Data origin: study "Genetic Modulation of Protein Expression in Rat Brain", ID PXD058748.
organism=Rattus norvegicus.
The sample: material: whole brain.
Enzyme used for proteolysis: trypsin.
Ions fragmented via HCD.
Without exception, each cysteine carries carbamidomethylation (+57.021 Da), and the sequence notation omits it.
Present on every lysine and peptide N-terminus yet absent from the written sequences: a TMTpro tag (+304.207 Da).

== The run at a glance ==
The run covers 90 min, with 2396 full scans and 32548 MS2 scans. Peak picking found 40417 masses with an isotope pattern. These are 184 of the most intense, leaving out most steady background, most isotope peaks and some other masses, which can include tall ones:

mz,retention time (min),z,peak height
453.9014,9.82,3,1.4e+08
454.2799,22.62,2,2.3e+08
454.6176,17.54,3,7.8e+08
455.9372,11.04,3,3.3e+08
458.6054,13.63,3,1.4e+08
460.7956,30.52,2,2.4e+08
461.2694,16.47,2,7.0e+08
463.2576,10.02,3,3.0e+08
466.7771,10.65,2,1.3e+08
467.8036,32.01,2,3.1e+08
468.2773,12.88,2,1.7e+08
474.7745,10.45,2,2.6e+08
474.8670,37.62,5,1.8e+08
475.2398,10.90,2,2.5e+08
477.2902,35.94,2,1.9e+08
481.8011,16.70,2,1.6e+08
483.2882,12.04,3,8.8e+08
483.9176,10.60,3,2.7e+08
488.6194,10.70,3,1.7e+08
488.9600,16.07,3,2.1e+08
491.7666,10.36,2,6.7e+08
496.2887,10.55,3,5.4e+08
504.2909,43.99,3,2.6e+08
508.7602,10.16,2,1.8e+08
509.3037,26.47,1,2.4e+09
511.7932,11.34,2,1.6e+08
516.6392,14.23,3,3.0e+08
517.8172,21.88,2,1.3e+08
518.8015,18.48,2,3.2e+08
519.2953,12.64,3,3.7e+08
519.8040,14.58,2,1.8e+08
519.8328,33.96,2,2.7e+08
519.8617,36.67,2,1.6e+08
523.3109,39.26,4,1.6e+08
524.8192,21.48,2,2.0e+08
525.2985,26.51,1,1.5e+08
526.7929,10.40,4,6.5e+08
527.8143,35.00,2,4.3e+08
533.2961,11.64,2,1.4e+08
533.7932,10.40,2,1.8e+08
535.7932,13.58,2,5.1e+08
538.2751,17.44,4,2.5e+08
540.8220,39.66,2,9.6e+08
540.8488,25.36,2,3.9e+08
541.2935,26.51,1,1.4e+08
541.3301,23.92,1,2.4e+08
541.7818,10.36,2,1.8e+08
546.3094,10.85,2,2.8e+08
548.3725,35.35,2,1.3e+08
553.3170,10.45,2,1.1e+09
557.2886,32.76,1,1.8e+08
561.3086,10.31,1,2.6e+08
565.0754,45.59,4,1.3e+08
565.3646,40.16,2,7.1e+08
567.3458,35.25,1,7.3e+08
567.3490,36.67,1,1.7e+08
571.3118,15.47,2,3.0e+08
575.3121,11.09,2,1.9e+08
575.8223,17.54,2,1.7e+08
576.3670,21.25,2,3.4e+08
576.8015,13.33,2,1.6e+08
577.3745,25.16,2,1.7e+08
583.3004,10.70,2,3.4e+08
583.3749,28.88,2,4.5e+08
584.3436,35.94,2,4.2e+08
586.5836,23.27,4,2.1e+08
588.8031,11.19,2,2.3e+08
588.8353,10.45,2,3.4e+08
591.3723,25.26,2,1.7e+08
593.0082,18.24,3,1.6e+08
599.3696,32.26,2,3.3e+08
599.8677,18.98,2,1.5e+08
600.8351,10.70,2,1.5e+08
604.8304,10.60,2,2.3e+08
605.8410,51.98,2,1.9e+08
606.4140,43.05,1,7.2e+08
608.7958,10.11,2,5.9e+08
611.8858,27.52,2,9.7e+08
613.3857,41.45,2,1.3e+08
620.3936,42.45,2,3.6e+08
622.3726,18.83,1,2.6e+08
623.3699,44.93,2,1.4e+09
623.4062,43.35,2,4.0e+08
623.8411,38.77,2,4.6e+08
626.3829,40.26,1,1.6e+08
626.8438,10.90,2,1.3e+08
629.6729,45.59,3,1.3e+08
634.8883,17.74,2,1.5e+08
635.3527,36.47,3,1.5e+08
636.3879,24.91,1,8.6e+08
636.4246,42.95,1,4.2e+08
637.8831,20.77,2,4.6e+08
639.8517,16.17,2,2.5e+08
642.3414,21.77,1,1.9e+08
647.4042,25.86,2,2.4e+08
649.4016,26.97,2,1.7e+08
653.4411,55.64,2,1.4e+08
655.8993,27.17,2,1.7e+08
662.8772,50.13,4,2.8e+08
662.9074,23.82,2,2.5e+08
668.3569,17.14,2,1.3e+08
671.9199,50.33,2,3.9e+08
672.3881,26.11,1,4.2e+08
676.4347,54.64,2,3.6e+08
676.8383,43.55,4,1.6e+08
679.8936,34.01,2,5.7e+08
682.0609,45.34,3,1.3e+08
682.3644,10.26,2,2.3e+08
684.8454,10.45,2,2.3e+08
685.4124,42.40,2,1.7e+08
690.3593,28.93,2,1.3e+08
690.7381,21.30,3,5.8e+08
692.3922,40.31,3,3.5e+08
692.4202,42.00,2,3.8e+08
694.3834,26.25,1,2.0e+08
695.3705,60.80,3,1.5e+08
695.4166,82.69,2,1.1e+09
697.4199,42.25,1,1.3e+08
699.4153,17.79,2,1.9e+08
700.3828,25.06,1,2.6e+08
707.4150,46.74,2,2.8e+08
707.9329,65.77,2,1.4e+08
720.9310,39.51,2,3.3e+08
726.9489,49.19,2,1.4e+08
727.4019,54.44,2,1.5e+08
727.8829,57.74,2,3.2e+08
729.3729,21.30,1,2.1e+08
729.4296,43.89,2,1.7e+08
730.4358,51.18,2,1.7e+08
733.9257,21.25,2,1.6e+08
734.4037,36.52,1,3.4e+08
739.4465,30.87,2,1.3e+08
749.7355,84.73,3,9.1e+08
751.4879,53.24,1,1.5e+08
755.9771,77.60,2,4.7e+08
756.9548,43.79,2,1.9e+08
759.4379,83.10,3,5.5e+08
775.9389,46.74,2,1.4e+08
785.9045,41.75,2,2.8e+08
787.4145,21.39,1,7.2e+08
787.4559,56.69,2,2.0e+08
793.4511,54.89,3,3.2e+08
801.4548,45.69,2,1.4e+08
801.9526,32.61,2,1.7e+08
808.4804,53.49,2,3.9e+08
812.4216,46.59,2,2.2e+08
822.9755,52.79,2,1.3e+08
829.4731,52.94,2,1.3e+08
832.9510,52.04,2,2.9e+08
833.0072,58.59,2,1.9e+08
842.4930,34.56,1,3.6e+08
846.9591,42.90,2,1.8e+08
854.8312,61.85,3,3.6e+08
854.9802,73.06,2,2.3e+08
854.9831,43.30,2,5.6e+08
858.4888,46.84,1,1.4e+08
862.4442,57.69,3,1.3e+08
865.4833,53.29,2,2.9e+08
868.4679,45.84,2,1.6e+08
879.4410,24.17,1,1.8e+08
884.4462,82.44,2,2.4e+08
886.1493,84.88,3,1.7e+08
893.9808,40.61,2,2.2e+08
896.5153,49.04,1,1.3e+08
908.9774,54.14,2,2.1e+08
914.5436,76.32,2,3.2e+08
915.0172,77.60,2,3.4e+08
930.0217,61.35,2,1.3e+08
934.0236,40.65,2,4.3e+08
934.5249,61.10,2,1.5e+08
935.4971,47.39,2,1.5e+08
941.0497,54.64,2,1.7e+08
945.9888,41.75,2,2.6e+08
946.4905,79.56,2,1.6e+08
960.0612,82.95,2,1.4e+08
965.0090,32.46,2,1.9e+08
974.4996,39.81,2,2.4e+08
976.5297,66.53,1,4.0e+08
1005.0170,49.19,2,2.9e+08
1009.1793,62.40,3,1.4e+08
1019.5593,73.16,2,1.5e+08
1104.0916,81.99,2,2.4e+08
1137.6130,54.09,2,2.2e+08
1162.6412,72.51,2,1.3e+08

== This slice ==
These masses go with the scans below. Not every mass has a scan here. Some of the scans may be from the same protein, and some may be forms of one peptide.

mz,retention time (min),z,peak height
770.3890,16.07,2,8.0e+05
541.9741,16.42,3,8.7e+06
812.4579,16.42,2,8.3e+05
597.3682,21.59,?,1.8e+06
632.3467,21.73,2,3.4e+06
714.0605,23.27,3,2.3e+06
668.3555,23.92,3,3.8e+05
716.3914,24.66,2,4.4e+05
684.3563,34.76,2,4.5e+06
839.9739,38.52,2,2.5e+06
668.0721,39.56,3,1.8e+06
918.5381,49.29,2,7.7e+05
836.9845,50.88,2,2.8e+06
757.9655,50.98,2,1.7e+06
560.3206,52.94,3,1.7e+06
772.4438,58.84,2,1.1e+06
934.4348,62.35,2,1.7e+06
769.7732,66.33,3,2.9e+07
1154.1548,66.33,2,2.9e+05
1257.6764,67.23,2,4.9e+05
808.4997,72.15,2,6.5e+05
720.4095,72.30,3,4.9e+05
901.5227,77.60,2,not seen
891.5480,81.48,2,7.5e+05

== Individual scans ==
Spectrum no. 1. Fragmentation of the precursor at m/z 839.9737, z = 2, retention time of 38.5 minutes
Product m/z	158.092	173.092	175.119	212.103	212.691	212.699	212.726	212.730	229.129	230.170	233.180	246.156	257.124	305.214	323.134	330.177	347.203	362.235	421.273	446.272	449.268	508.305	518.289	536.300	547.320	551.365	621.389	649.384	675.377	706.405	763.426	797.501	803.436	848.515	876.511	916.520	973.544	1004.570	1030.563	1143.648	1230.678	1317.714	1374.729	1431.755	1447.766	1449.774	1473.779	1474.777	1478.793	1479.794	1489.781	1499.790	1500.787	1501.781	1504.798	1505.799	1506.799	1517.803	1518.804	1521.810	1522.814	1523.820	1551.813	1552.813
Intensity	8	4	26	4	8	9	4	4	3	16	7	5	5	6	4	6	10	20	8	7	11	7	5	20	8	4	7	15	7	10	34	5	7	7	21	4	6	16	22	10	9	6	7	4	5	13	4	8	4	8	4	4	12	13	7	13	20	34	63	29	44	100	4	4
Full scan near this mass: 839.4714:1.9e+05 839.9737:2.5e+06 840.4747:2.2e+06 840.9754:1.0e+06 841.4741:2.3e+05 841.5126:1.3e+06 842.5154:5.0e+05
Fragment ions:
| m/z | ion |
|---|---|
| 158.092 | y1-NH3 |
| 175.119 | y1 |
| 229.129 | y2-NH3 |
| 246.156 | y2 |
| 305.214 | whole tag |
| 330.177 | y3-NH3 |
| 347.203 | y3 |
| 362.235 | b1 |
| 421.273 | a2 |
| 446.272 | y4 |
| 449.268 | b2 |
| 508.305 | a3 |
| 518.289 | b3-H2O |
| 536.300 | b3 |
| 547.320 | y5 |
| 621.389 | a4 |
| 649.384 | b4 |
| 675.377 | y6 |
| 706.405 | b5 |
| 763.426 | b6 |
| 803.436 | y7 |
| 848.515 | a7 |
| 876.511 | b7 |
| 916.520 | y8 |
| 973.544 | y9 |
| 1004.570 | b8 |
| 1030.563 | y10 |
| 1143.648 | y11 |
| 1230.678 | y12 |
| 1317.714 | y13 |
Top hit: GSSLGGLQQTVTAR, 0.99

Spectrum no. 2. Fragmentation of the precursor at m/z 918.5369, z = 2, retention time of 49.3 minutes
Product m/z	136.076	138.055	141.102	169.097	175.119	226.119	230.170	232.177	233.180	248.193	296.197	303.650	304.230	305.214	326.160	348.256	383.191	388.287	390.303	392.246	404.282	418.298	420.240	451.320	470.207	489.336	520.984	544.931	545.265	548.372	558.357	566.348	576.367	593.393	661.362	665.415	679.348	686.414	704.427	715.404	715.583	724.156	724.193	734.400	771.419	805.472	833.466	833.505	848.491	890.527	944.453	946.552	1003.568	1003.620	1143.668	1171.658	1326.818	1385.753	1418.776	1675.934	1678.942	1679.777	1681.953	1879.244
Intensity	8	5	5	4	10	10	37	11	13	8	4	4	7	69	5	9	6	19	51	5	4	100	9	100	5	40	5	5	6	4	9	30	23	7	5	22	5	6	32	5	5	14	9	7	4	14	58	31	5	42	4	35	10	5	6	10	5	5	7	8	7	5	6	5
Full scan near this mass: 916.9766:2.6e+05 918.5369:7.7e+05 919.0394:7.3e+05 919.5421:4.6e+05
Fragment ions:
| m/z | ion |
|---|---|
| 141.102 | internal PA-CO |
| 169.097 | internal PA |
| 226.119 | internal GPA |
| 305.214 | whole tag |
| 383.191 | internal PAVD |
| 390.303 | a1 |
| 418.298 | b1 |
| 451.320 | y1 |
| 489.336 | b2 |
| 548.372 | a3 |
| 558.357 | b3-H2O |
| 566.348 | y2 |
| 576.367 | b3 |
| 665.415 | y3 |
| 686.414 | b4-H2O |
| 704.427 | b4 |
| 805.472 | a5 |
| 833.466 | b5 |
| 833.505 | y5 |
| 890.527 | y6 |
| 946.552 | b6 |
| 1003.568 | b7 |
| 1143.668 | a9 |
| 1171.658 | b9 |
| 1385.753 | b11 |
| 1418.776 | y11 |
Top hit: IASQELGPAVDK, 0.99

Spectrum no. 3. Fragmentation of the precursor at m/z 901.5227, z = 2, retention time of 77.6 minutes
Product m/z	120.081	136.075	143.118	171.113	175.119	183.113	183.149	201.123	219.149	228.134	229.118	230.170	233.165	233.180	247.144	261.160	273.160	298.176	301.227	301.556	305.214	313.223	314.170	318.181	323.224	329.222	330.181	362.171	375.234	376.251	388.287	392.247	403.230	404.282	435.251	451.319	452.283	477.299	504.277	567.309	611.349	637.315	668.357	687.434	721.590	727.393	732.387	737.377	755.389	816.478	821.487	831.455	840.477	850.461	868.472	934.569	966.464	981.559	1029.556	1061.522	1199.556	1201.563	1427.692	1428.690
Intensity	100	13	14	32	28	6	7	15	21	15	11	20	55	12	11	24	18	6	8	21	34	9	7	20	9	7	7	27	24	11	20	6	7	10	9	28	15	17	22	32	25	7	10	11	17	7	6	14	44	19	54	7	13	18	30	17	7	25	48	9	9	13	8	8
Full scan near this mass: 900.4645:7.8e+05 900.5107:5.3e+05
Fragment ions:
| m/z | ion |
|---|---|
| 120.081 | F immonium |
| 305.214 | whole tag |
| 451.319 | y1 |
| 452.283 | b1 |
| 567.309 | b2 |
| 611.349 | y2 |
| 668.357 | b3 |
| 727.393 | a4 |
| 737.377 | b4-H2O |
| 755.389 | b4 |
| 821.487 | y4 |
| 840.477 | a5 |
| 850.461 | b5-H2O |
| 868.472 | b5 |
| 934.569 | y5 |
| 981.559 | b6 |
Top hit: FDTSILPICK, 0.99

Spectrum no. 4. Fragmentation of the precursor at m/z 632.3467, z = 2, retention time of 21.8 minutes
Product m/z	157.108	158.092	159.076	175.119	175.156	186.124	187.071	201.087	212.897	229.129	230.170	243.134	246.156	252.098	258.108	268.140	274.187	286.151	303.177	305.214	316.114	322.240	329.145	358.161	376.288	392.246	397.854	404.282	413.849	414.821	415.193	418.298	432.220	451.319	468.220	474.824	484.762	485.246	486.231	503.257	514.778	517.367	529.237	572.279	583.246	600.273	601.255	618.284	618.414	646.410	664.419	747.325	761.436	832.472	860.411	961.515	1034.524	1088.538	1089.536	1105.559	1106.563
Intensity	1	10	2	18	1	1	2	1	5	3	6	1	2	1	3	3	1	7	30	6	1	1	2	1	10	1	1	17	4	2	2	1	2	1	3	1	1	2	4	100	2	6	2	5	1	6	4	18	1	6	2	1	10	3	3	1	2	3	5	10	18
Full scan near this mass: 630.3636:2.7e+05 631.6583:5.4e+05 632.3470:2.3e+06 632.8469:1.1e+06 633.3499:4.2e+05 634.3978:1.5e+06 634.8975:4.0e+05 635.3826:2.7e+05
Fragment ions:
| m/z | ion |
|---|---|
| 157.108 | y1-H2O |
| 158.092 | y1-NH3 |
| 159.076 | internal DA-CO |
| 175.119 | y1 |
| 187.071 | internal DA |
| 201.087 | internal AE |
| 243.134 | internal LE |
| 258.108 | internal EQ |
| 286.151 | y2-NH3 |
| 303.177 | y2 |
| 305.214 | whole tag |
| 316.114 | internal EDA |
| 329.145 | internal AEQ |
| 358.161 | internal LED |
| 376.288 | a1 |
| 404.282 | b1 |
| 415.193 | y3-NH3 |
| 432.220 | y3 |
| 485.246 | y4-H2O |
| 486.231 | y4-NH3 |
| 503.257 | y4 |
| 517.367 | b2 |
| 600.273 | y5-H2O |
| 601.255 | y5-NH3 |
| 618.284 | y5 |
| 618.414 | a3 |
| 646.410 | b3 |
| 747.325 | y6 |
| 761.436 | b4 |
| 832.472 | b5 |
| 860.411 | y7 |
| 961.515 | b6 |
Top hit: VLEDAEQR, 0.99

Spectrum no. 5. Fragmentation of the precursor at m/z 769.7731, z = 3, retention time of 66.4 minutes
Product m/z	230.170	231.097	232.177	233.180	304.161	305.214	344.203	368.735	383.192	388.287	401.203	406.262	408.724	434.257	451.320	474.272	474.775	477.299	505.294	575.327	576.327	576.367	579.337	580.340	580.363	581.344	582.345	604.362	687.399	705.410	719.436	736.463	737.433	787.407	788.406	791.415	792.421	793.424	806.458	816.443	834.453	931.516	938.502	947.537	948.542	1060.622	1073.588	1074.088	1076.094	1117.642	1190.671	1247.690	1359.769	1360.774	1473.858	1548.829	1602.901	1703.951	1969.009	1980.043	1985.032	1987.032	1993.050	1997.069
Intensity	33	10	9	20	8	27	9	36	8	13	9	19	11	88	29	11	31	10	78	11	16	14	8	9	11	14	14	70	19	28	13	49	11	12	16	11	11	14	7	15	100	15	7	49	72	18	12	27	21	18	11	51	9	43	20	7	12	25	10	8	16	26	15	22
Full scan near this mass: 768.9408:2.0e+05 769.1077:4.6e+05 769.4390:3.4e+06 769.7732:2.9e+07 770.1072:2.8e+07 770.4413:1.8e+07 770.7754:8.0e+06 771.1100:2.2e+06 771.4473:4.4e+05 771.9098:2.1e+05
Fragment ions:
| m/z | ion |
|---|---|
| 231.097 | internal TE |
| 305.214 | whole tag |
| 368.735 | y3++ |
| 401.203 | internal AVTE |
| 406.262 | a1 |
| 434.257 | b1 |
| 451.320 | y1 |
| 474.775 | y5++ |
| 477.299 | a2 |
| 505.294 | b2 |
| 576.367 | a3 |
| 580.363 | y2 |
| 604.362 | b3 |
| 687.399 | b4-H2O |
| 705.410 | b4 |
| 719.436 | y3-NH3 |
| 736.463 | y3 |
| 737.433 | y10++ |
| 806.458 | a5 |
| 816.443 | b5-H2O |
| 834.453 | b5 |
| 931.516 | y5-NH3 |
| 947.537 | b6 |
| 948.542 | y5 |
| 1060.622 | b7 |
| 1117.642 | b8 |
| 1190.671 | y7 |
| 1247.690 | y8 |
| 1359.769 | b10 |
| 1360.774 | y9 |
| 1473.858 | y10 |
| 1602.901 | y11 |
| 1703.951 | y12 |
Top hit: EAVTEILGIEPDREK, 0.99

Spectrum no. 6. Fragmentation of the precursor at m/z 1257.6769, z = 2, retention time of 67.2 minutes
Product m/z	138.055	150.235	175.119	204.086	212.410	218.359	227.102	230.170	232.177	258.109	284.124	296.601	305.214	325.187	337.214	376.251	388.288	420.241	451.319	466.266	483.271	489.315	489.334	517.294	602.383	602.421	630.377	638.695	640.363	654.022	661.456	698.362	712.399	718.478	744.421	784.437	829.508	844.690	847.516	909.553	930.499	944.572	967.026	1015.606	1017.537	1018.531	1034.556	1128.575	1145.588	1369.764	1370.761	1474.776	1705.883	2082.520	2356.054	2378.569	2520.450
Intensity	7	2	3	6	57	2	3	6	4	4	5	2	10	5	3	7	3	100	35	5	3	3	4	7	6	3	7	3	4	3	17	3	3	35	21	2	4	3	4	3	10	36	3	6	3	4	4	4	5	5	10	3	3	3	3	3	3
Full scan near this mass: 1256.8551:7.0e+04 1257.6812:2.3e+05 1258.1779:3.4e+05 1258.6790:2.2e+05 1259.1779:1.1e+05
Fragment ions:
| m/z | ion |
|---|---|
| 227.102 | internal PE |
| 258.109 | internal GEA |
| 284.124 | internal PGE |
| 305.214 | whole tag |
| 325.187 | internal PLN |
| 420.241 | b1 |
| 451.319 | y1 |
| 517.294 | b2 |
| 602.383 | a3 |
| 630.377 | b3 |
| 661.456 | y3 |
| 718.478 | y4 |
| 744.421 | b4 |
| 829.508 | y5-H2O |
| 847.516 | y5 |
| 930.499 | b5 |
| 944.572 | y6 |
| 1015.606 | y7 |
| 1017.537 | b6 |
| 1145.588 | b7 |
| 1369.764 | y11 |
Top hit: DPLNWSQPGEAAPEGPLK, 0.99

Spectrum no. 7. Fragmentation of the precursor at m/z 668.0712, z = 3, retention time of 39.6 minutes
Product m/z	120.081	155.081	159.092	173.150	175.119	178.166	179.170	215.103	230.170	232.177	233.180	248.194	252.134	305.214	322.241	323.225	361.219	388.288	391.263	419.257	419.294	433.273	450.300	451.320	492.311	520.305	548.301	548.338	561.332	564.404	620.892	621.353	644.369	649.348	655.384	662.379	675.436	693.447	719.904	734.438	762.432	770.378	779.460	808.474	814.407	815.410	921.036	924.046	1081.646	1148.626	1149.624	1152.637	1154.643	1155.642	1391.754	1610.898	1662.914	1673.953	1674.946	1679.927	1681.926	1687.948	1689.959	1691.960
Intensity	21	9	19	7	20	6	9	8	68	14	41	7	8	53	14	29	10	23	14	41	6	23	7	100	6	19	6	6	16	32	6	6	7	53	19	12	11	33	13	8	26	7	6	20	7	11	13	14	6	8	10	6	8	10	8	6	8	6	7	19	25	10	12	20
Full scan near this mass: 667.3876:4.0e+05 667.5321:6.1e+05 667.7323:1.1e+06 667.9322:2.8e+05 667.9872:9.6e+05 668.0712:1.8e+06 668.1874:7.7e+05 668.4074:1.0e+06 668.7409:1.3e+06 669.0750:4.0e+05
Fragment ions:
| m/z | ion |
|---|---|
| 305.214 | whole tag |
| 391.263 | a1 |
| 419.257 | b1 |
| 451.320 | y1 |
| 492.311 | a2 |
| 520.305 | b2 |
| 564.404 | y2 |
| 620.892 | y5++ |
| 621.353 | a3 |
| 649.348 | b3 |
| 655.384 | b6++ |
| 675.436 | y3-H2O |
| 693.447 | y3 |
| 719.904 | b7++ |
| 734.438 | a4 |
| 762.432 | b4 |
| 808.474 | y4 |
Top hit: NTEIKDELK, 0.99

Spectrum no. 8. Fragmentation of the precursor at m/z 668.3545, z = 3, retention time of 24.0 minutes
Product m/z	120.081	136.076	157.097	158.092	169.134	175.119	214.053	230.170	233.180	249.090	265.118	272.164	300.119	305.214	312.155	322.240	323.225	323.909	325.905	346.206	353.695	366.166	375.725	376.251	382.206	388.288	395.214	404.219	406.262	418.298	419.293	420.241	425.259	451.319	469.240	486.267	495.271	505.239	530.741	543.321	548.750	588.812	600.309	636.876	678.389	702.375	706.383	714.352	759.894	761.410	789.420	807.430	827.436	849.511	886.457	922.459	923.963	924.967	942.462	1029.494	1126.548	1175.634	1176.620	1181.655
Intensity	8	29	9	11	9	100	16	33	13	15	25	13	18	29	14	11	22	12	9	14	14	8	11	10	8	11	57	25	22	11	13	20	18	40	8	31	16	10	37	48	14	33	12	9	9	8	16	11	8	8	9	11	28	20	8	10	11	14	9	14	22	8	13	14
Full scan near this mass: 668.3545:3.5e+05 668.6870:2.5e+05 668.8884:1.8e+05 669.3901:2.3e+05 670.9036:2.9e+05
Fragment ions:
| m/z | ion |
|---|---|
| 158.092 | y1-NH3 |
| 175.119 | y1 |
| 300.119 | internal PSD |
| 305.214 | whole tag |
| 312.155 | internal PVD |
| 346.206 | b3++ |
| 469.240 | y4-NH3 |
| 486.267 | y4 |
| 588.812 | b8++ |
| 600.309 | y5 |
| 702.375 | b10++ |
| 714.352 | y6 |
| 761.410 | b4-NH3 |
| 827.436 | y7 |
| 942.462 | y8 |
| 1029.494 | y9 |
| 1126.548 | y10 |
| 1176.620 | b8 |
Top hit: RTESVPSDINNPVDR, 0.99

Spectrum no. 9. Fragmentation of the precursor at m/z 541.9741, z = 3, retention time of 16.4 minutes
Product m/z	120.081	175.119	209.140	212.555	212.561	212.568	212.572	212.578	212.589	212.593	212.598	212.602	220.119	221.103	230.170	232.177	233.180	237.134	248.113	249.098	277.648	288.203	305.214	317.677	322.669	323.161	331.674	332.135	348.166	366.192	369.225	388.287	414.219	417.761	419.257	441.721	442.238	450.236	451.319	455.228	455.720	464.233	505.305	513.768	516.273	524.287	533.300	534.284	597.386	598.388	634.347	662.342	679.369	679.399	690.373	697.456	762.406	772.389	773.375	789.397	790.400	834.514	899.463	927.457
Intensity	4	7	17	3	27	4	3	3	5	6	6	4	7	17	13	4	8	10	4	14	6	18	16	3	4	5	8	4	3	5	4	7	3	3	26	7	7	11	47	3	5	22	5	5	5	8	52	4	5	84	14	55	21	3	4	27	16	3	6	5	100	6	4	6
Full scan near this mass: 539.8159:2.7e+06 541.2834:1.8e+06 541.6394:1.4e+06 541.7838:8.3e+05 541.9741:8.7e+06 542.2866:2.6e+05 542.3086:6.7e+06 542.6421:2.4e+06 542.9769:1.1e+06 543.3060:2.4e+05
Fragment ions:
| m/z | ion |
|---|---|
| 120.081 | F immonium |
| 209.140 | internal HV-CO |
| 237.134 | internal HV |
| 305.214 | whole tag |
| 417.761 | y4++ |
| 419.257 | b1 |
| 451.319 | y1 |
| 455.228 | b5-H2O++ |
| 455.720 | b5-NH3++ |
| 464.233 | b5++ |
| 505.305 | a2 |
| 513.768 | b6++ |
| 516.273 | b2-NH3 |
| 533.300 | b2 |
| 598.388 | y2 |
| 634.347 | a3 |
| 662.342 | b3 |
| 697.456 | y3 |
| 762.406 | a4 |
| 772.389 | b4-H2O |
| 773.375 | b4-NH3 |
| 790.400 | b4 |
| 834.514 | y4 |
| 899.463 | a5 |
| 927.457 | b5 |
Top hit: NNEQHVFK, 0.99

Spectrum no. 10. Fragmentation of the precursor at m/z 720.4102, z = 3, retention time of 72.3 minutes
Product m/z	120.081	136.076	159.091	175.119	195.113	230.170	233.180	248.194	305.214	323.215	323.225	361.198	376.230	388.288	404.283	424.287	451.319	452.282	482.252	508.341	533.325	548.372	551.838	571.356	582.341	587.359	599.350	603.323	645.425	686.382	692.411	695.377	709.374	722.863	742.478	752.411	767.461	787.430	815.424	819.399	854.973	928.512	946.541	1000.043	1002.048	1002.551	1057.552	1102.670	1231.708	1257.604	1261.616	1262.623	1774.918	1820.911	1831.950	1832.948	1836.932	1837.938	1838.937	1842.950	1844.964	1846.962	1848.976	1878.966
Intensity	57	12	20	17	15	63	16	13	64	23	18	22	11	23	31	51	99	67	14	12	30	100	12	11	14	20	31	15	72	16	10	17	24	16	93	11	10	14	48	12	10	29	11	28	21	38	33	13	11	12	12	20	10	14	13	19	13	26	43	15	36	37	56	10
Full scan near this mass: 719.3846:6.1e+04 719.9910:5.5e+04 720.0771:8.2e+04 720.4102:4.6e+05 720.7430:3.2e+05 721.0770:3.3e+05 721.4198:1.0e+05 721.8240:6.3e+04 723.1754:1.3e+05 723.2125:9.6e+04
Fragment ions:
| m/z | ion |
|---|---|
| 120.081 | F immonium |
| 195.113 | internal PP |
| 305.214 | whole tag |
| 323.215 | y3++ |
| 361.198 | internal FGR |
| 424.287 | a1 |
| 451.319 | y1 |
| 452.282 | b1 |
| 548.372 | y2 |
| 551.838 | y7++ |
| 571.356 | a2 |
| 599.350 | b2 |
| 645.425 | y3 |
| 686.382 | b3 |
| 709.374 | b9++ |
| 742.478 | y4 |
| 787.430 | a4 |
| 815.424 | b4 |
| 928.512 | b5 |
| 1057.552 | b6 |
| 1102.670 | y7 |
| 1231.708 | y8 |
Top hit: FFSELEFGRPPPK, 0.99

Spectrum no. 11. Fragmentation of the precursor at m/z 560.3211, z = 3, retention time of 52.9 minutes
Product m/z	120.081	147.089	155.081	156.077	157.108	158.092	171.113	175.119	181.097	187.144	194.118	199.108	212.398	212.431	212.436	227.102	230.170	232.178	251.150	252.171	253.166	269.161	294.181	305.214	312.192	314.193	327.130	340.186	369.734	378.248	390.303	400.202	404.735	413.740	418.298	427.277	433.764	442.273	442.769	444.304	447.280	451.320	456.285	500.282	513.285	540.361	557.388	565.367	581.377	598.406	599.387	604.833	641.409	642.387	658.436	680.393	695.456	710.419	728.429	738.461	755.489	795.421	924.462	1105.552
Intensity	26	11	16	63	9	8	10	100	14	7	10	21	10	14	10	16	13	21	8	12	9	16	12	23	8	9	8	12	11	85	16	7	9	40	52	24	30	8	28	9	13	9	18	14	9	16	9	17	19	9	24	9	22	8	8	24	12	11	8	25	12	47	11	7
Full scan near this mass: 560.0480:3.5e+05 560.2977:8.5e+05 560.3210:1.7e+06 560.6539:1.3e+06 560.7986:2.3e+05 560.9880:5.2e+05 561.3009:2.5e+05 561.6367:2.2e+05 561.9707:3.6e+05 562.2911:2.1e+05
Fragment ions:
| m/z | ion |
|---|---|
| 120.081 | F immonium |
| 157.108 | y1-H2O |
| 158.092 | y1-NH3 |
| 171.113 | internal PT-CO |
| 175.119 | y1 |
| 181.097 | internal PT-H2O |
| 199.108 | internal PT |
| 227.102 | internal EP |
| 294.181 | internal PTI-H2O |
| 305.214 | whole tag |
| 312.192 | internal PTI |
| 314.193 | y2-NH3 |
| 369.734 | y6-NH3++ |
| 378.248 | y6++ |
| 390.303 | a1 |
| 418.298 | b1 |
| 427.277 | y3-NH3 |
| 433.764 | y7-H2O++ |
| 442.769 | y7++ |
| 444.304 | y3 |
| 500.282 | y8++ |
| 540.361 | y4-NH3 |
| 557.388 | y4 |
| 565.367 | b2 |
| 581.377 | internal PTIIR |
| 641.409 | y5-NH3 |
| 658.436 | y5 |
| 680.393 | b3 |
| 738.461 | y6-NH3 |
| 755.489 | y6 |
| 795.421 | b4 |
| 924.462 | b5 |
Top hit: LFDDEPTIIRR, 0.99

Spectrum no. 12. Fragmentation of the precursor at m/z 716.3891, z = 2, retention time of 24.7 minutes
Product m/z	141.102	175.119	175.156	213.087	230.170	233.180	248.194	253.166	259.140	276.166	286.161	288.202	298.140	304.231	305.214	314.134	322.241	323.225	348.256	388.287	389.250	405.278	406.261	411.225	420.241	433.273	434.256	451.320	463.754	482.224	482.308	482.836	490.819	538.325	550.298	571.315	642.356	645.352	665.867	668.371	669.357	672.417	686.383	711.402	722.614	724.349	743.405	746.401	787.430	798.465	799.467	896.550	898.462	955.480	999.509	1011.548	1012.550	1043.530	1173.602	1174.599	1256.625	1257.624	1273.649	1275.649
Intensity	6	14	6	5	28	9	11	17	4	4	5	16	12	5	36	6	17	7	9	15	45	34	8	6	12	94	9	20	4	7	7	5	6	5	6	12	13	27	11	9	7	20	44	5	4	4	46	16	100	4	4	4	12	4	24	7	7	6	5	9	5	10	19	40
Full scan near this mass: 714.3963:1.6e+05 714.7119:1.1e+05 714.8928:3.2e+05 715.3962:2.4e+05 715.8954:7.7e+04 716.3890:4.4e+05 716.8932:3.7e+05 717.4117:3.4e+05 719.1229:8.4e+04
Fragment ions:
| m/z | ion |
|---|---|
| 213.087 | internal PD |
| 259.140 | y2-NH3 |
| 276.166 | y2 |
| 286.161 | y5-H2O++ |
| 298.140 | internal PAE |
| 305.214 | whole tag |
| 314.134 | internal PDT |
| 389.250 | y3 |
| 405.278 | a1 |
| 411.225 | internal PAEL |
| 433.273 | b1 |
| 482.224 | internal PDTPA |
| 571.315 | y5-H2O |
| 645.352 | b3 |
| 668.371 | y6-H2O |
| 669.357 | y6-NH3 |
| 686.383 | y6 |
| 746.401 | b4 |
| 787.430 | y7 |
| 999.509 | y9 |
| 1043.530 | b7 |
Top hit: QPDTPAELRT, 0.50

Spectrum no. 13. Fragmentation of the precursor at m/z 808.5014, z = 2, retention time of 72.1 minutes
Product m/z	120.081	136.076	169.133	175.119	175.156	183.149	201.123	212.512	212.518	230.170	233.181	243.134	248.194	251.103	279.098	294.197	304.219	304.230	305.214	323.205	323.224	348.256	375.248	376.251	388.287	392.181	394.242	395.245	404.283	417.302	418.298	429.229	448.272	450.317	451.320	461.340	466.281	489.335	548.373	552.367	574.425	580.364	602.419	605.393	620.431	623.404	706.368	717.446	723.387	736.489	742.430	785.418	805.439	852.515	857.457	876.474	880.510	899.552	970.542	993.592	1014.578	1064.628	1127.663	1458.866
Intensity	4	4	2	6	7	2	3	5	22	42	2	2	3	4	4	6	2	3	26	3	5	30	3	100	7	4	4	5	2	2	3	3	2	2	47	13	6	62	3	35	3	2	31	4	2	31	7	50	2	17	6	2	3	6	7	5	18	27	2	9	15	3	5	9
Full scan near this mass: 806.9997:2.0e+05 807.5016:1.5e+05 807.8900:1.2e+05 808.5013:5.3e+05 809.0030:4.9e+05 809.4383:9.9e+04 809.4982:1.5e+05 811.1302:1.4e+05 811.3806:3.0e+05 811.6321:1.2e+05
Fragment ions:
| m/z | ion |
|---|---|
| 120.081 | F immonium |
| 305.214 | whole tag |
| 418.298 | b1 |
| 451.320 | y1 |
| 461.340 | a2 |
| 489.335 | b2 |
| 574.425 | a3 |
| 602.419 | b3 |
| 717.446 | b4 |
| 899.552 | y5 |
| 1014.578 | y6 |
| 1127.663 | y7 |
Top hit: LALDTSFLK, 0.90

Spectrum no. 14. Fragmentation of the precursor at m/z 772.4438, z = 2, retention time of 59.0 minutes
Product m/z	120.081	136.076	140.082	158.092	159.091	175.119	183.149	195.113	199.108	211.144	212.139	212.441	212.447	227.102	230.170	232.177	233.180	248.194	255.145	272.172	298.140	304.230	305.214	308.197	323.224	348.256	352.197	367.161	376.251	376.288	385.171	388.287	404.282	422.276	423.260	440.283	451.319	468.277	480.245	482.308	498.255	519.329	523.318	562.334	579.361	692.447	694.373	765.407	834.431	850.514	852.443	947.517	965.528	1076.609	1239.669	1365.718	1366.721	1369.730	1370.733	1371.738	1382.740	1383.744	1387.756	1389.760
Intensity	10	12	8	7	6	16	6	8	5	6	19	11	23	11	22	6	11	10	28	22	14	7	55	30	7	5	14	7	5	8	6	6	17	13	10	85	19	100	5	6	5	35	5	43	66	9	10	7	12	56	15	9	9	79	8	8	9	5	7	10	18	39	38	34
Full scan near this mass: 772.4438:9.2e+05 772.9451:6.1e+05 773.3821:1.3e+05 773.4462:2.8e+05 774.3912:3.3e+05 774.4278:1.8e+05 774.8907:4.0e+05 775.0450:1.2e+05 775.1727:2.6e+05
Fragment ions:
| m/z | ion |
|---|---|
| 136.076 | Y immonium |
| 158.092 | y1-NH3 |
| 175.119 | y1 |
| 183.149 | internal LP-CO |
| 195.113 | internal PP |
| 199.108 | internal PE-CO |
| 211.144 | internal LP |
| 227.102 | internal PE |
| 255.145 | y2-NH3 |
| 272.172 | y2 |
| 298.140 | internal PEA |
| 305.214 | whole tag |
| 308.197 | internal LPP |
| 385.171 | internal PEAS |
| 440.283 | a1 |
| 468.277 | b1 |
| 482.308 | y4 |
| 498.255 | internal PEASL |
| 562.334 | y5-NH3 |
| 579.361 | y5 |
| 692.447 | y6 |
| 694.373 | b3 |
| 765.407 | b4 |
| 834.431 | b5-H2O |
| 850.514 | y8 |
| 852.443 | b5 |
| 947.517 | b6-H2O |
| 965.528 | b6 |
| 1076.609 | y10 |
Top hit: YPEASLPPLPR, 0.99

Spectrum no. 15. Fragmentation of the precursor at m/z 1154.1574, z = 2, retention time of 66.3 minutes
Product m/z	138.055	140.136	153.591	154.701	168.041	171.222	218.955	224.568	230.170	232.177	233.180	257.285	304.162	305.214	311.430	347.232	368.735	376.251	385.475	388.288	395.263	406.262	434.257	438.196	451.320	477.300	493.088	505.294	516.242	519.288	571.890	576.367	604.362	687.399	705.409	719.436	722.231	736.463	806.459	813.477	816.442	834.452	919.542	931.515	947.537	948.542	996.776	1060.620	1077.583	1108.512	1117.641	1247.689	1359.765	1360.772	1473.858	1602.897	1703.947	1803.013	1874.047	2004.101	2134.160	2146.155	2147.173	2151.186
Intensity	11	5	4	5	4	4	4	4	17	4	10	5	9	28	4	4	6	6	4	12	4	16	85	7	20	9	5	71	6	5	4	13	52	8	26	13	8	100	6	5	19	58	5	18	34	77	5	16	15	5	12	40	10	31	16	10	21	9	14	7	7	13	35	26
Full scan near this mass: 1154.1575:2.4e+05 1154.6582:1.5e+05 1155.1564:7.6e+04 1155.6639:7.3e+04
The same neutral mass as scan 5, at another charge and at about the same time. The peaks in common include that scan's y1, y3, y5, y8, y9, y10, y11 and y12.
Fragment ions:
| m/z | ion |
|---|---|
| 305.214 | whole tag |
| 406.262 | a1 |
| 434.257 | b1 |
| 451.320 | y1 |
| 477.300 | a2 |
| 505.294 | b2 |
| 576.367 | a3 |
| 604.362 | b3 |
| 687.399 | b4-H2O |
| 705.409 | b4 |
| 719.436 | y3-NH3 |
| 736.463 | y3 |
| 806.459 | a5 |
| 816.442 | b5-H2O |
| 834.452 | b5 |
| 919.542 | a6 |
| 931.515 | y5-NH3 |
| 947.537 | b6 |
| 948.542 | y5 |
| 1060.620 | b7 |
| 1077.583 | y6 |
| 1117.641 | b8 |
| 1247.689 | y8 |
| 1359.765 | b10 |
| 1360.772 | y9 |
| 1473.858 | y10 |
| 1602.897 | y11 |
| 1703.947 | y12 |
| 1803.013 | y13 |
| 1874.047 | y14 |
Top hit: EAVTEILGIEPDREK, 0.99

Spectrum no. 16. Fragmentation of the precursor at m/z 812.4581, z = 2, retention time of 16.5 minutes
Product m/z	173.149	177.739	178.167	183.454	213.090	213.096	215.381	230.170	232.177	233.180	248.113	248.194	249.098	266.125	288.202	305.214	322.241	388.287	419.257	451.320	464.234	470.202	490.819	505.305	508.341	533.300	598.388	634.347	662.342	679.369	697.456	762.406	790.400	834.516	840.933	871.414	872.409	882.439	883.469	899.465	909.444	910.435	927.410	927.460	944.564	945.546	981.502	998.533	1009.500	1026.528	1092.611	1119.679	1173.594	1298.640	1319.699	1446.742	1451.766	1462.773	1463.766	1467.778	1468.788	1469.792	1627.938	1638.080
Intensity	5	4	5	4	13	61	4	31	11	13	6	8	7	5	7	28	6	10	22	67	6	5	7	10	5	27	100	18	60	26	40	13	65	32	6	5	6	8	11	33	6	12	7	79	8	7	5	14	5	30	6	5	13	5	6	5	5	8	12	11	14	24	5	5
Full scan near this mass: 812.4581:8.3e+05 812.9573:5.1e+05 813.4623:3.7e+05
Same neutral mass as scan 9, at another charge and at about the same time. The peaks in common include scan 9's b3, b4, b5, b5++, y1, y2, y3 and y4.
Fragment ions:
| m/z | ion |
|---|---|
| 266.125 | internal QH |
| 305.214 | whole tag |
| 419.257 | b1 |
| 451.320 | y1 |
| 464.234 | b5++ |
| 505.305 | a2 |
| 533.300 | b2 |
| 598.388 | y2 |
| 634.347 | a3 |
| 662.342 | b3 |
| 697.456 | y3 |
| 762.406 | a4 |
| 790.400 | b4 |
| 834.516 | y4 |
| 899.465 | a5 |
| 909.444 | b5-H2O |
| 910.435 | b5-NH3 |
| 927.460 | b5 |
| 945.546 | y5-NH3 |
| 998.533 | a6 |
| 1009.500 | b6-NH3 |
| 1026.528 | b6 |
| 1173.594 | b7 |
Top hit: NNEQHVFK, 0.99

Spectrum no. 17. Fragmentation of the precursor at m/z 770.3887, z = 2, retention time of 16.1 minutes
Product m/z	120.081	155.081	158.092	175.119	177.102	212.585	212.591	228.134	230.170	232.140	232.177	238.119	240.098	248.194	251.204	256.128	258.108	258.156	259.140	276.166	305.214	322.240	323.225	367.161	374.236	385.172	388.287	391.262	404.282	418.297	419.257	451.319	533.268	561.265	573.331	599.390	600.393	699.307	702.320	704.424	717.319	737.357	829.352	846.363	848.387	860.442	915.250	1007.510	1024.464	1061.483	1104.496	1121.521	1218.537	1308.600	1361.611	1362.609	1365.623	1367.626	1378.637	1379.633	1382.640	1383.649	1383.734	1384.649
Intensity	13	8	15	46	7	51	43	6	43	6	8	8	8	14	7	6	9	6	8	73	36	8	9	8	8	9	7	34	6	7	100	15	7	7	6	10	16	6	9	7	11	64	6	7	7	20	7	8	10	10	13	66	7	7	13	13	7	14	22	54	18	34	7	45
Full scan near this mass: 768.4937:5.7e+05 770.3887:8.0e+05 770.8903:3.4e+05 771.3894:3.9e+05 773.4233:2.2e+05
Fragment ions:
| m/z | ion |
|---|---|
| 120.081 | F immonium |
| 155.081 | internal PG |
| 158.092 | y1-NH3 |
| 175.119 | y1 |
| 238.119 | internal PGT-H2O |
| 240.098 | internal QE-H2O |
| 256.128 | internal PGT |
| 258.108 | internal QE |
| 258.156 | y2-H2O |
| 259.140 | y2-NH3 |
| 276.166 | y2 |
| 305.214 | whole tag |
| 385.172 | internal PGTE |
| 391.262 | a1 |
| 419.257 | b1 |
| 533.268 | y4 |
| 561.265 | y10++ |
| 573.331 | b3 |
| 737.357 | y6 |
| 848.387 | y7-H2O |
| 860.442 | b6 |
| 1007.510 | b7 |
| 1024.464 | y9 |
| 1104.496 | y10-NH3 |
| 1121.521 | y10 |
Top hit: NPGTEGFQETR, 0.99

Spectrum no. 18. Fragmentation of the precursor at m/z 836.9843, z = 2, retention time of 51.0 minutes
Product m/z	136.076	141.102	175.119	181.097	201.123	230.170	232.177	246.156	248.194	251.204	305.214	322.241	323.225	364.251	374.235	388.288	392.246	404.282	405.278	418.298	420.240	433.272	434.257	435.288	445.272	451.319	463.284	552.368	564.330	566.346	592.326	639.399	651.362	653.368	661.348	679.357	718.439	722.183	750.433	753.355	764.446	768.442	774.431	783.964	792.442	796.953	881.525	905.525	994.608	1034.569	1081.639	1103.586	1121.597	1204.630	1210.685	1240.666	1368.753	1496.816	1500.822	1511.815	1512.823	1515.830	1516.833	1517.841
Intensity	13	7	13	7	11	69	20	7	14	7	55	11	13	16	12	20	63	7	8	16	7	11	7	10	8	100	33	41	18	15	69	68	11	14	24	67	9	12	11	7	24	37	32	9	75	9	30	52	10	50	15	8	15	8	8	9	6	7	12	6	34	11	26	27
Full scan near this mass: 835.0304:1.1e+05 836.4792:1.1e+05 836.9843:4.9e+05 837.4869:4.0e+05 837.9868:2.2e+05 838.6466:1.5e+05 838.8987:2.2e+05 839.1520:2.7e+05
Fragment ions:
| m/z | ion |
|---|---|
| 201.123 | internal SL |
| 305.214 | whole tag |
| 364.251 | a1 |
| 392.246 | b1 |
| 435.288 | a2 |
| 445.272 | b2-H2O |
| 451.319 | y1 |
| 463.284 | b2 |
| 552.368 | y2 |
| 564.330 | a3 |
| 592.326 | b3 |
| 639.399 | y3 |
| 651.362 | a4 |
| 661.348 | b4-H2O |
| 679.357 | b4 |
| 750.433 | y4-H2O |
| 764.446 | a5 |
| 768.442 | y4 |
| 774.431 | b5-H2O |
| 792.442 | b5 |
| 881.525 | y5 |
| 905.525 | b6 |
| 994.608 | y6 |
| 1034.569 | b7 |
| 1081.639 | y7 |
| 1103.586 | b8-H2O |
| 1121.597 | b8 |
| 1204.630 | b9-H2O |
| 1210.685 | y8 |
Top hit: SAESLLESTK, 0.99

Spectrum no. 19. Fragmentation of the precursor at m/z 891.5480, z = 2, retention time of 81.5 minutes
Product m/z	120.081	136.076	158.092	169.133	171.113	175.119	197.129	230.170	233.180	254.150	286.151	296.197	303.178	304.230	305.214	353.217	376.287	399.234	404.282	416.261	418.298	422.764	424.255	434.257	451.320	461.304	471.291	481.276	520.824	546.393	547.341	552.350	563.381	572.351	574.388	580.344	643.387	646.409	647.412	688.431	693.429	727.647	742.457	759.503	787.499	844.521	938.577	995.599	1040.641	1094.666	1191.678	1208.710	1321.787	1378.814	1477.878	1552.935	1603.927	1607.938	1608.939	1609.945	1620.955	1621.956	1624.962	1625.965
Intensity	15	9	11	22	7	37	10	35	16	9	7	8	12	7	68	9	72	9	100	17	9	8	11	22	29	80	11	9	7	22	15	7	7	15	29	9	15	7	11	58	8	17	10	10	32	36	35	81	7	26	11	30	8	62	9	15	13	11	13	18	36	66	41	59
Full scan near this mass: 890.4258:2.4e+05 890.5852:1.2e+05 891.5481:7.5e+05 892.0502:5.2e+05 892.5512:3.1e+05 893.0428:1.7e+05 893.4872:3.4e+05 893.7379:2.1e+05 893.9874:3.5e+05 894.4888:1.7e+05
Fragment ions:
| m/z | ion |
|---|---|
| 158.092 | y1-NH3 |
| 169.133 | internal PV-CO |
| 171.113 | internal GI |
| 175.119 | y1 |
| 197.129 | internal PV |
| 254.150 | internal VGP |
| 286.151 | y3-NH3 |
| 296.197 | internal PVV |
| 303.178 | y3 |
| 305.214 | whole tag |
| 353.217 | internal VGPV |
| 376.287 | a1 |
| 399.234 | y4-NH3 |
| 404.282 | b1 |
| 416.261 | y4 |
| 424.255 | internal PVVAG |
| 461.304 | b2 |
| 546.393 | a3 |
| 572.351 | y6 |
| 574.388 | b3 |
| 643.387 | y7 |
| 688.431 | b4 |
| 742.457 | y8 |
| 759.503 | a5 |
| 787.499 | b5 |
| 844.521 | b6 |
| 938.577 | y10 |
| 995.599 | y11 |
| 1040.641 | b8 |
| 1094.666 | y12 |
| 1191.678 | y13-NH3 |
| 1208.710 | y13 |
| 1321.787 | y14 |
| 1378.814 | y15 |
Top hit: VGINVGPVVAGVIGAR, 0.99

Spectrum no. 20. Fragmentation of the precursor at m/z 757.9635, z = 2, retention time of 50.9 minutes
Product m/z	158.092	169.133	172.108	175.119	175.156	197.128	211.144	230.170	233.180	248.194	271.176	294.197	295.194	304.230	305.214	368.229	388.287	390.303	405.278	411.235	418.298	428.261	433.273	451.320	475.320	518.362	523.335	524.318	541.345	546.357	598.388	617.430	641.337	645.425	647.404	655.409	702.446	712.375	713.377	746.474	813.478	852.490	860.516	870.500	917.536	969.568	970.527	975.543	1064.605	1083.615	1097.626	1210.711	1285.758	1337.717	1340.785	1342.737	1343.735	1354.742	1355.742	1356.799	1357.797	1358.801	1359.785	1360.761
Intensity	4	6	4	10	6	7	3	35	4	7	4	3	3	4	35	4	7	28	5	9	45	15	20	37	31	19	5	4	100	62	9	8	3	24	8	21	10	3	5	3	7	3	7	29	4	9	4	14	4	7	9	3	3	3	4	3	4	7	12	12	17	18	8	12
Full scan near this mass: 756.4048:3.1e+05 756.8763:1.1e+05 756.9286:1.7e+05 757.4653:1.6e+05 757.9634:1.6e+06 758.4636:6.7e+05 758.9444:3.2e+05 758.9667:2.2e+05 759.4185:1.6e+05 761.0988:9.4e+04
Fragment ions:
| m/z | ion |
|---|---|
| 305.214 | whole tag |
| 390.303 | a1 |
| 418.298 | b1 |
| 451.320 | y1 |
| 475.320 | b2 |
| 518.362 | a3 |
| 546.357 | b3 |
| 598.388 | y2 |
| 617.430 | a4 |
| 645.425 | b4 |
| 655.409 | y3 |
| 702.446 | b5 |
| 813.478 | y5 |
| 852.490 | y6-H2O |
| 860.516 | b7 |
| 870.500 | y6 |
| 917.536 | b8 |
| 969.568 | y7 |
| 1064.605 | b9 |
| 1097.626 | y9 |
Top hit: LGAVGGTGFK, 0.99

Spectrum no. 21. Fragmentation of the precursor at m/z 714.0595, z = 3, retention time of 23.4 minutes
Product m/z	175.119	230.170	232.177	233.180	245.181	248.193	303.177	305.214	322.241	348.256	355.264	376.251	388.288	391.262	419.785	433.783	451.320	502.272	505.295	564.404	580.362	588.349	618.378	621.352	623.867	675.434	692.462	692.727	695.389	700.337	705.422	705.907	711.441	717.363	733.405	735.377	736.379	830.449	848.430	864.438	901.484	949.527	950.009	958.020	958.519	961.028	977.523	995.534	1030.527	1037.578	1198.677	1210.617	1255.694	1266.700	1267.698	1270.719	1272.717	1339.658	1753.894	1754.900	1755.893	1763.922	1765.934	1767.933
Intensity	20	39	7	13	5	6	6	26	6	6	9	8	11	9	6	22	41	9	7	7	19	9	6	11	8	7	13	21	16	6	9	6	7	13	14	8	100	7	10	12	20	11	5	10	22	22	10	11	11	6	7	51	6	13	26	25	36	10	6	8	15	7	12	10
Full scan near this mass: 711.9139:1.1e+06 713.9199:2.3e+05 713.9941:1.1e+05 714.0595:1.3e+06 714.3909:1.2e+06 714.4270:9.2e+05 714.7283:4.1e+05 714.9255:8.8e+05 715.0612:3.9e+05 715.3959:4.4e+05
Fragment ions:
| m/z | ion |
|---|---|
| 175.119 | y1 |
| 303.177 | y3 |
| 305.214 | whole tag |
| 433.783 | b2++ |
| 502.272 | y5 |
| 692.727 | precursor-CH4SO+++ |
| 700.337 | y7-NH3 |
| 717.363 | y7 |
| 830.449 | y8 |
| 901.484 | y9 |
| 1030.527 | y10 |
| 1210.617 | y12-CH4SO |
| 1339.658 | y13-CH4SO |
Top hit: KEPM(ox)EALNTAQGAR, 0.90

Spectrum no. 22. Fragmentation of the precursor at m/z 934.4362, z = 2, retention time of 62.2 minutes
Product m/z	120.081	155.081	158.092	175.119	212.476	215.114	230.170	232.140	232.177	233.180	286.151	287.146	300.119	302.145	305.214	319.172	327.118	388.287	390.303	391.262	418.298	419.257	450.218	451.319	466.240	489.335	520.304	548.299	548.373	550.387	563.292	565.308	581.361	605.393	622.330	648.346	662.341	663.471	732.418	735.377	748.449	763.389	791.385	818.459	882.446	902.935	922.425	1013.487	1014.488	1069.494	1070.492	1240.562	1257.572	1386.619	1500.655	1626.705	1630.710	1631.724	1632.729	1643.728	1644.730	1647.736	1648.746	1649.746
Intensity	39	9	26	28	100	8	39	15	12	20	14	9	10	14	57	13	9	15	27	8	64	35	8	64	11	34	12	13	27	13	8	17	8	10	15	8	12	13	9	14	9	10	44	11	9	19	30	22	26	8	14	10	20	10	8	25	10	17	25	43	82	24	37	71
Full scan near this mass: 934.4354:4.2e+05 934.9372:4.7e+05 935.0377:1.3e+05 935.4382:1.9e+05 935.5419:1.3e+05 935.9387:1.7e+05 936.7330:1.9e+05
Fragment ions:
| m/z | ion |
|---|---|
| 120.081 | F immonium |
| 158.092 | y1-NH3 |
| 175.119 | y1 |
| 215.114 | y2-NH3 |
| 232.140 | y2 |
| 302.145 | y3-NH3 |
| 305.214 | whole tag |
| 319.172 | y3 |
| 391.262 | a1 |
| 419.257 | b1 |
| 466.240 | y4 |
| 520.304 | a2 |
| 548.299 | b2 |
| 565.308 | y5 |
| 648.346 | y6-CH4SO |
| 662.341 | b3 |
| 735.377 | y7-CH4SO |
| 763.389 | a4 |
| 791.385 | b4 |
| 882.446 | y8-CH4SO |
| 922.425 | b5 |
| 1013.487 | y9-CH4SO |
| 1014.488 | y9-CH4SO isotope |
| 1069.494 | b6 |
Top hit: NENEMFSM(ox)VFSGR, 0.99

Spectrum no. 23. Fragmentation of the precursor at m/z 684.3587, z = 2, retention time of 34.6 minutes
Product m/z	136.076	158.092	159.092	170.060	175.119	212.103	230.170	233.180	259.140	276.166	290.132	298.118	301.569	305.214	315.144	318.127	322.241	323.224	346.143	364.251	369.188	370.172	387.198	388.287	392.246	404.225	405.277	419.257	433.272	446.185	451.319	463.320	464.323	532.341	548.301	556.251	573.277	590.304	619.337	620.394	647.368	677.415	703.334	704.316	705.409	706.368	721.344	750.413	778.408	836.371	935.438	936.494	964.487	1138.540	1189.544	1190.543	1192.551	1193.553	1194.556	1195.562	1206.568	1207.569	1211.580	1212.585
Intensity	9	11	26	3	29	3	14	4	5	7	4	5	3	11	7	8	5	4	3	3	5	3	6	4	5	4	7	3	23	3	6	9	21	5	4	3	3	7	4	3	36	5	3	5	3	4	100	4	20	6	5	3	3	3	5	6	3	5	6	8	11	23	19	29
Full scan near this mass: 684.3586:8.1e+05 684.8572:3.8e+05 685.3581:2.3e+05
Fragment ions:
| m/z | ion |
|---|---|
| 158.092 | y1-NH3 |
| 159.092 | W immonium |
| 175.119 | y1 |
| 259.140 | y2-NH3 |
| 276.166 | y2 |
| 290.132 | internal MW-CO |
| 305.214 | whole tag |
| 315.144 | internal WQ |
| 318.127 | internal MW |
| 346.143 | internal VDM |
| 387.198 | y3-NH3 |
| 404.225 | y3 |
| 405.277 | a1 |
| 433.272 | b1 |
| 446.185 | internal MWQ |
| 532.341 | b2 |
| 573.277 | y4-NH3 |
| 590.304 | y4 |
| 647.368 | b3 |
| 703.334 | y5-H2O |
| 704.316 | y5-NH3 |
| 721.344 | y5 |
| 750.413 | a4 |
| 778.408 | b4 |
| 836.371 | y6 |
| 935.438 | y7 |
| 936.494 | a5 |
| 964.487 | b5 |
Top hit: QVDMWQTR, 0.99

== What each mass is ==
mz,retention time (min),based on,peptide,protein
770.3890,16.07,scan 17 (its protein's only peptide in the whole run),NPGTEGFQETR,Unc79 (rests on one peptide)
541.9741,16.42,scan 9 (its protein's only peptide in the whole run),NNEQHVFK,Complement C2 (Q7TP05) (rests on one peptide)
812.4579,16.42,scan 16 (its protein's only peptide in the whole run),NNEQHVFK,Complement C2 (Q7TP05) (rests on one peptide)
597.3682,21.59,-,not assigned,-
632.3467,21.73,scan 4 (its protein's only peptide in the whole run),VLEDAEQR,Rbp1 (rests on one peptide)
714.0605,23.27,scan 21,KEPM(ox)EALNTAQGAR,Tmem65
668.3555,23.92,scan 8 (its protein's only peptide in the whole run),RTESVPSDINNPVDR,Ksr1 (rests on one peptide)
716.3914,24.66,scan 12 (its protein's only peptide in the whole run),QPDTPAELRT (only a guess),"Gstz1, if the peptide is right (rests on one peptide)"
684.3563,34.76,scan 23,QVDMWQTR,Tmem65
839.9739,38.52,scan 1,GSSLGGLQQTVTAR,Ptprs
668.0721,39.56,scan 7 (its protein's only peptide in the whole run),NTEIKDELK,C17h5orf24 (rests on one peptide)
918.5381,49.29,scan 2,IASQELGPAVDK,Bicd2
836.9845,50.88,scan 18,SAESLLESTK,Sorbs1
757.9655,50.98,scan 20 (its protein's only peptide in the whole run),LGAVGGTGFK,Elp1 (rests on one peptide)
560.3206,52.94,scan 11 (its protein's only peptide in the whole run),LFDDEPTIIRR,Cmpk2 (rests on one peptide)
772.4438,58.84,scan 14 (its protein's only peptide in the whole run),YPEASLPPLPR,HCLS1-binding protein 3 (A6HAL7) (rests on one peptide)
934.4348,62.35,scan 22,NENEMFSM(ox)VFSGR,Atp6v0a1
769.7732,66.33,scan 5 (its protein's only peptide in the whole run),EAVTEILGIEPDREK,Tsn (rests on one peptide)
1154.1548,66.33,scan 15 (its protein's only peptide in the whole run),EAVTEILGIEPDREK,Tsn (rests on one peptide)
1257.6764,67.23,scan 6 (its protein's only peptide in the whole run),DPLNWSQPGEAAPEGPLK,Elp5 (rests on one peptide)
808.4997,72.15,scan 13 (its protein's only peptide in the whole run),LALDTSFLK,Lmod3 (rests on one peptide)
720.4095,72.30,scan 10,FFSELEFGRPPPK,Sorbs1
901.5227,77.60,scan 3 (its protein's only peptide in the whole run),FDTSILPICK,Spock1 (rests on one peptide)
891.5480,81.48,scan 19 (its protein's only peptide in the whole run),VGINVGPVVAGVIGAR,Adcy1 (rests on one peptide)

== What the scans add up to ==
- Scans 10 and 18: 2 peptides of Sorbin and SH3 domain containing 1 (Sorbs1, A0ABK0LDC1). These scans cover residues 399-411 and 784-793 of its 1623 residues.
- Scans 21 and 23: 2 peptides of RGD1563224 protein (Tmem65, A1L1L9). These scans cover residues 54-67 and 216-223 of its 261 residues.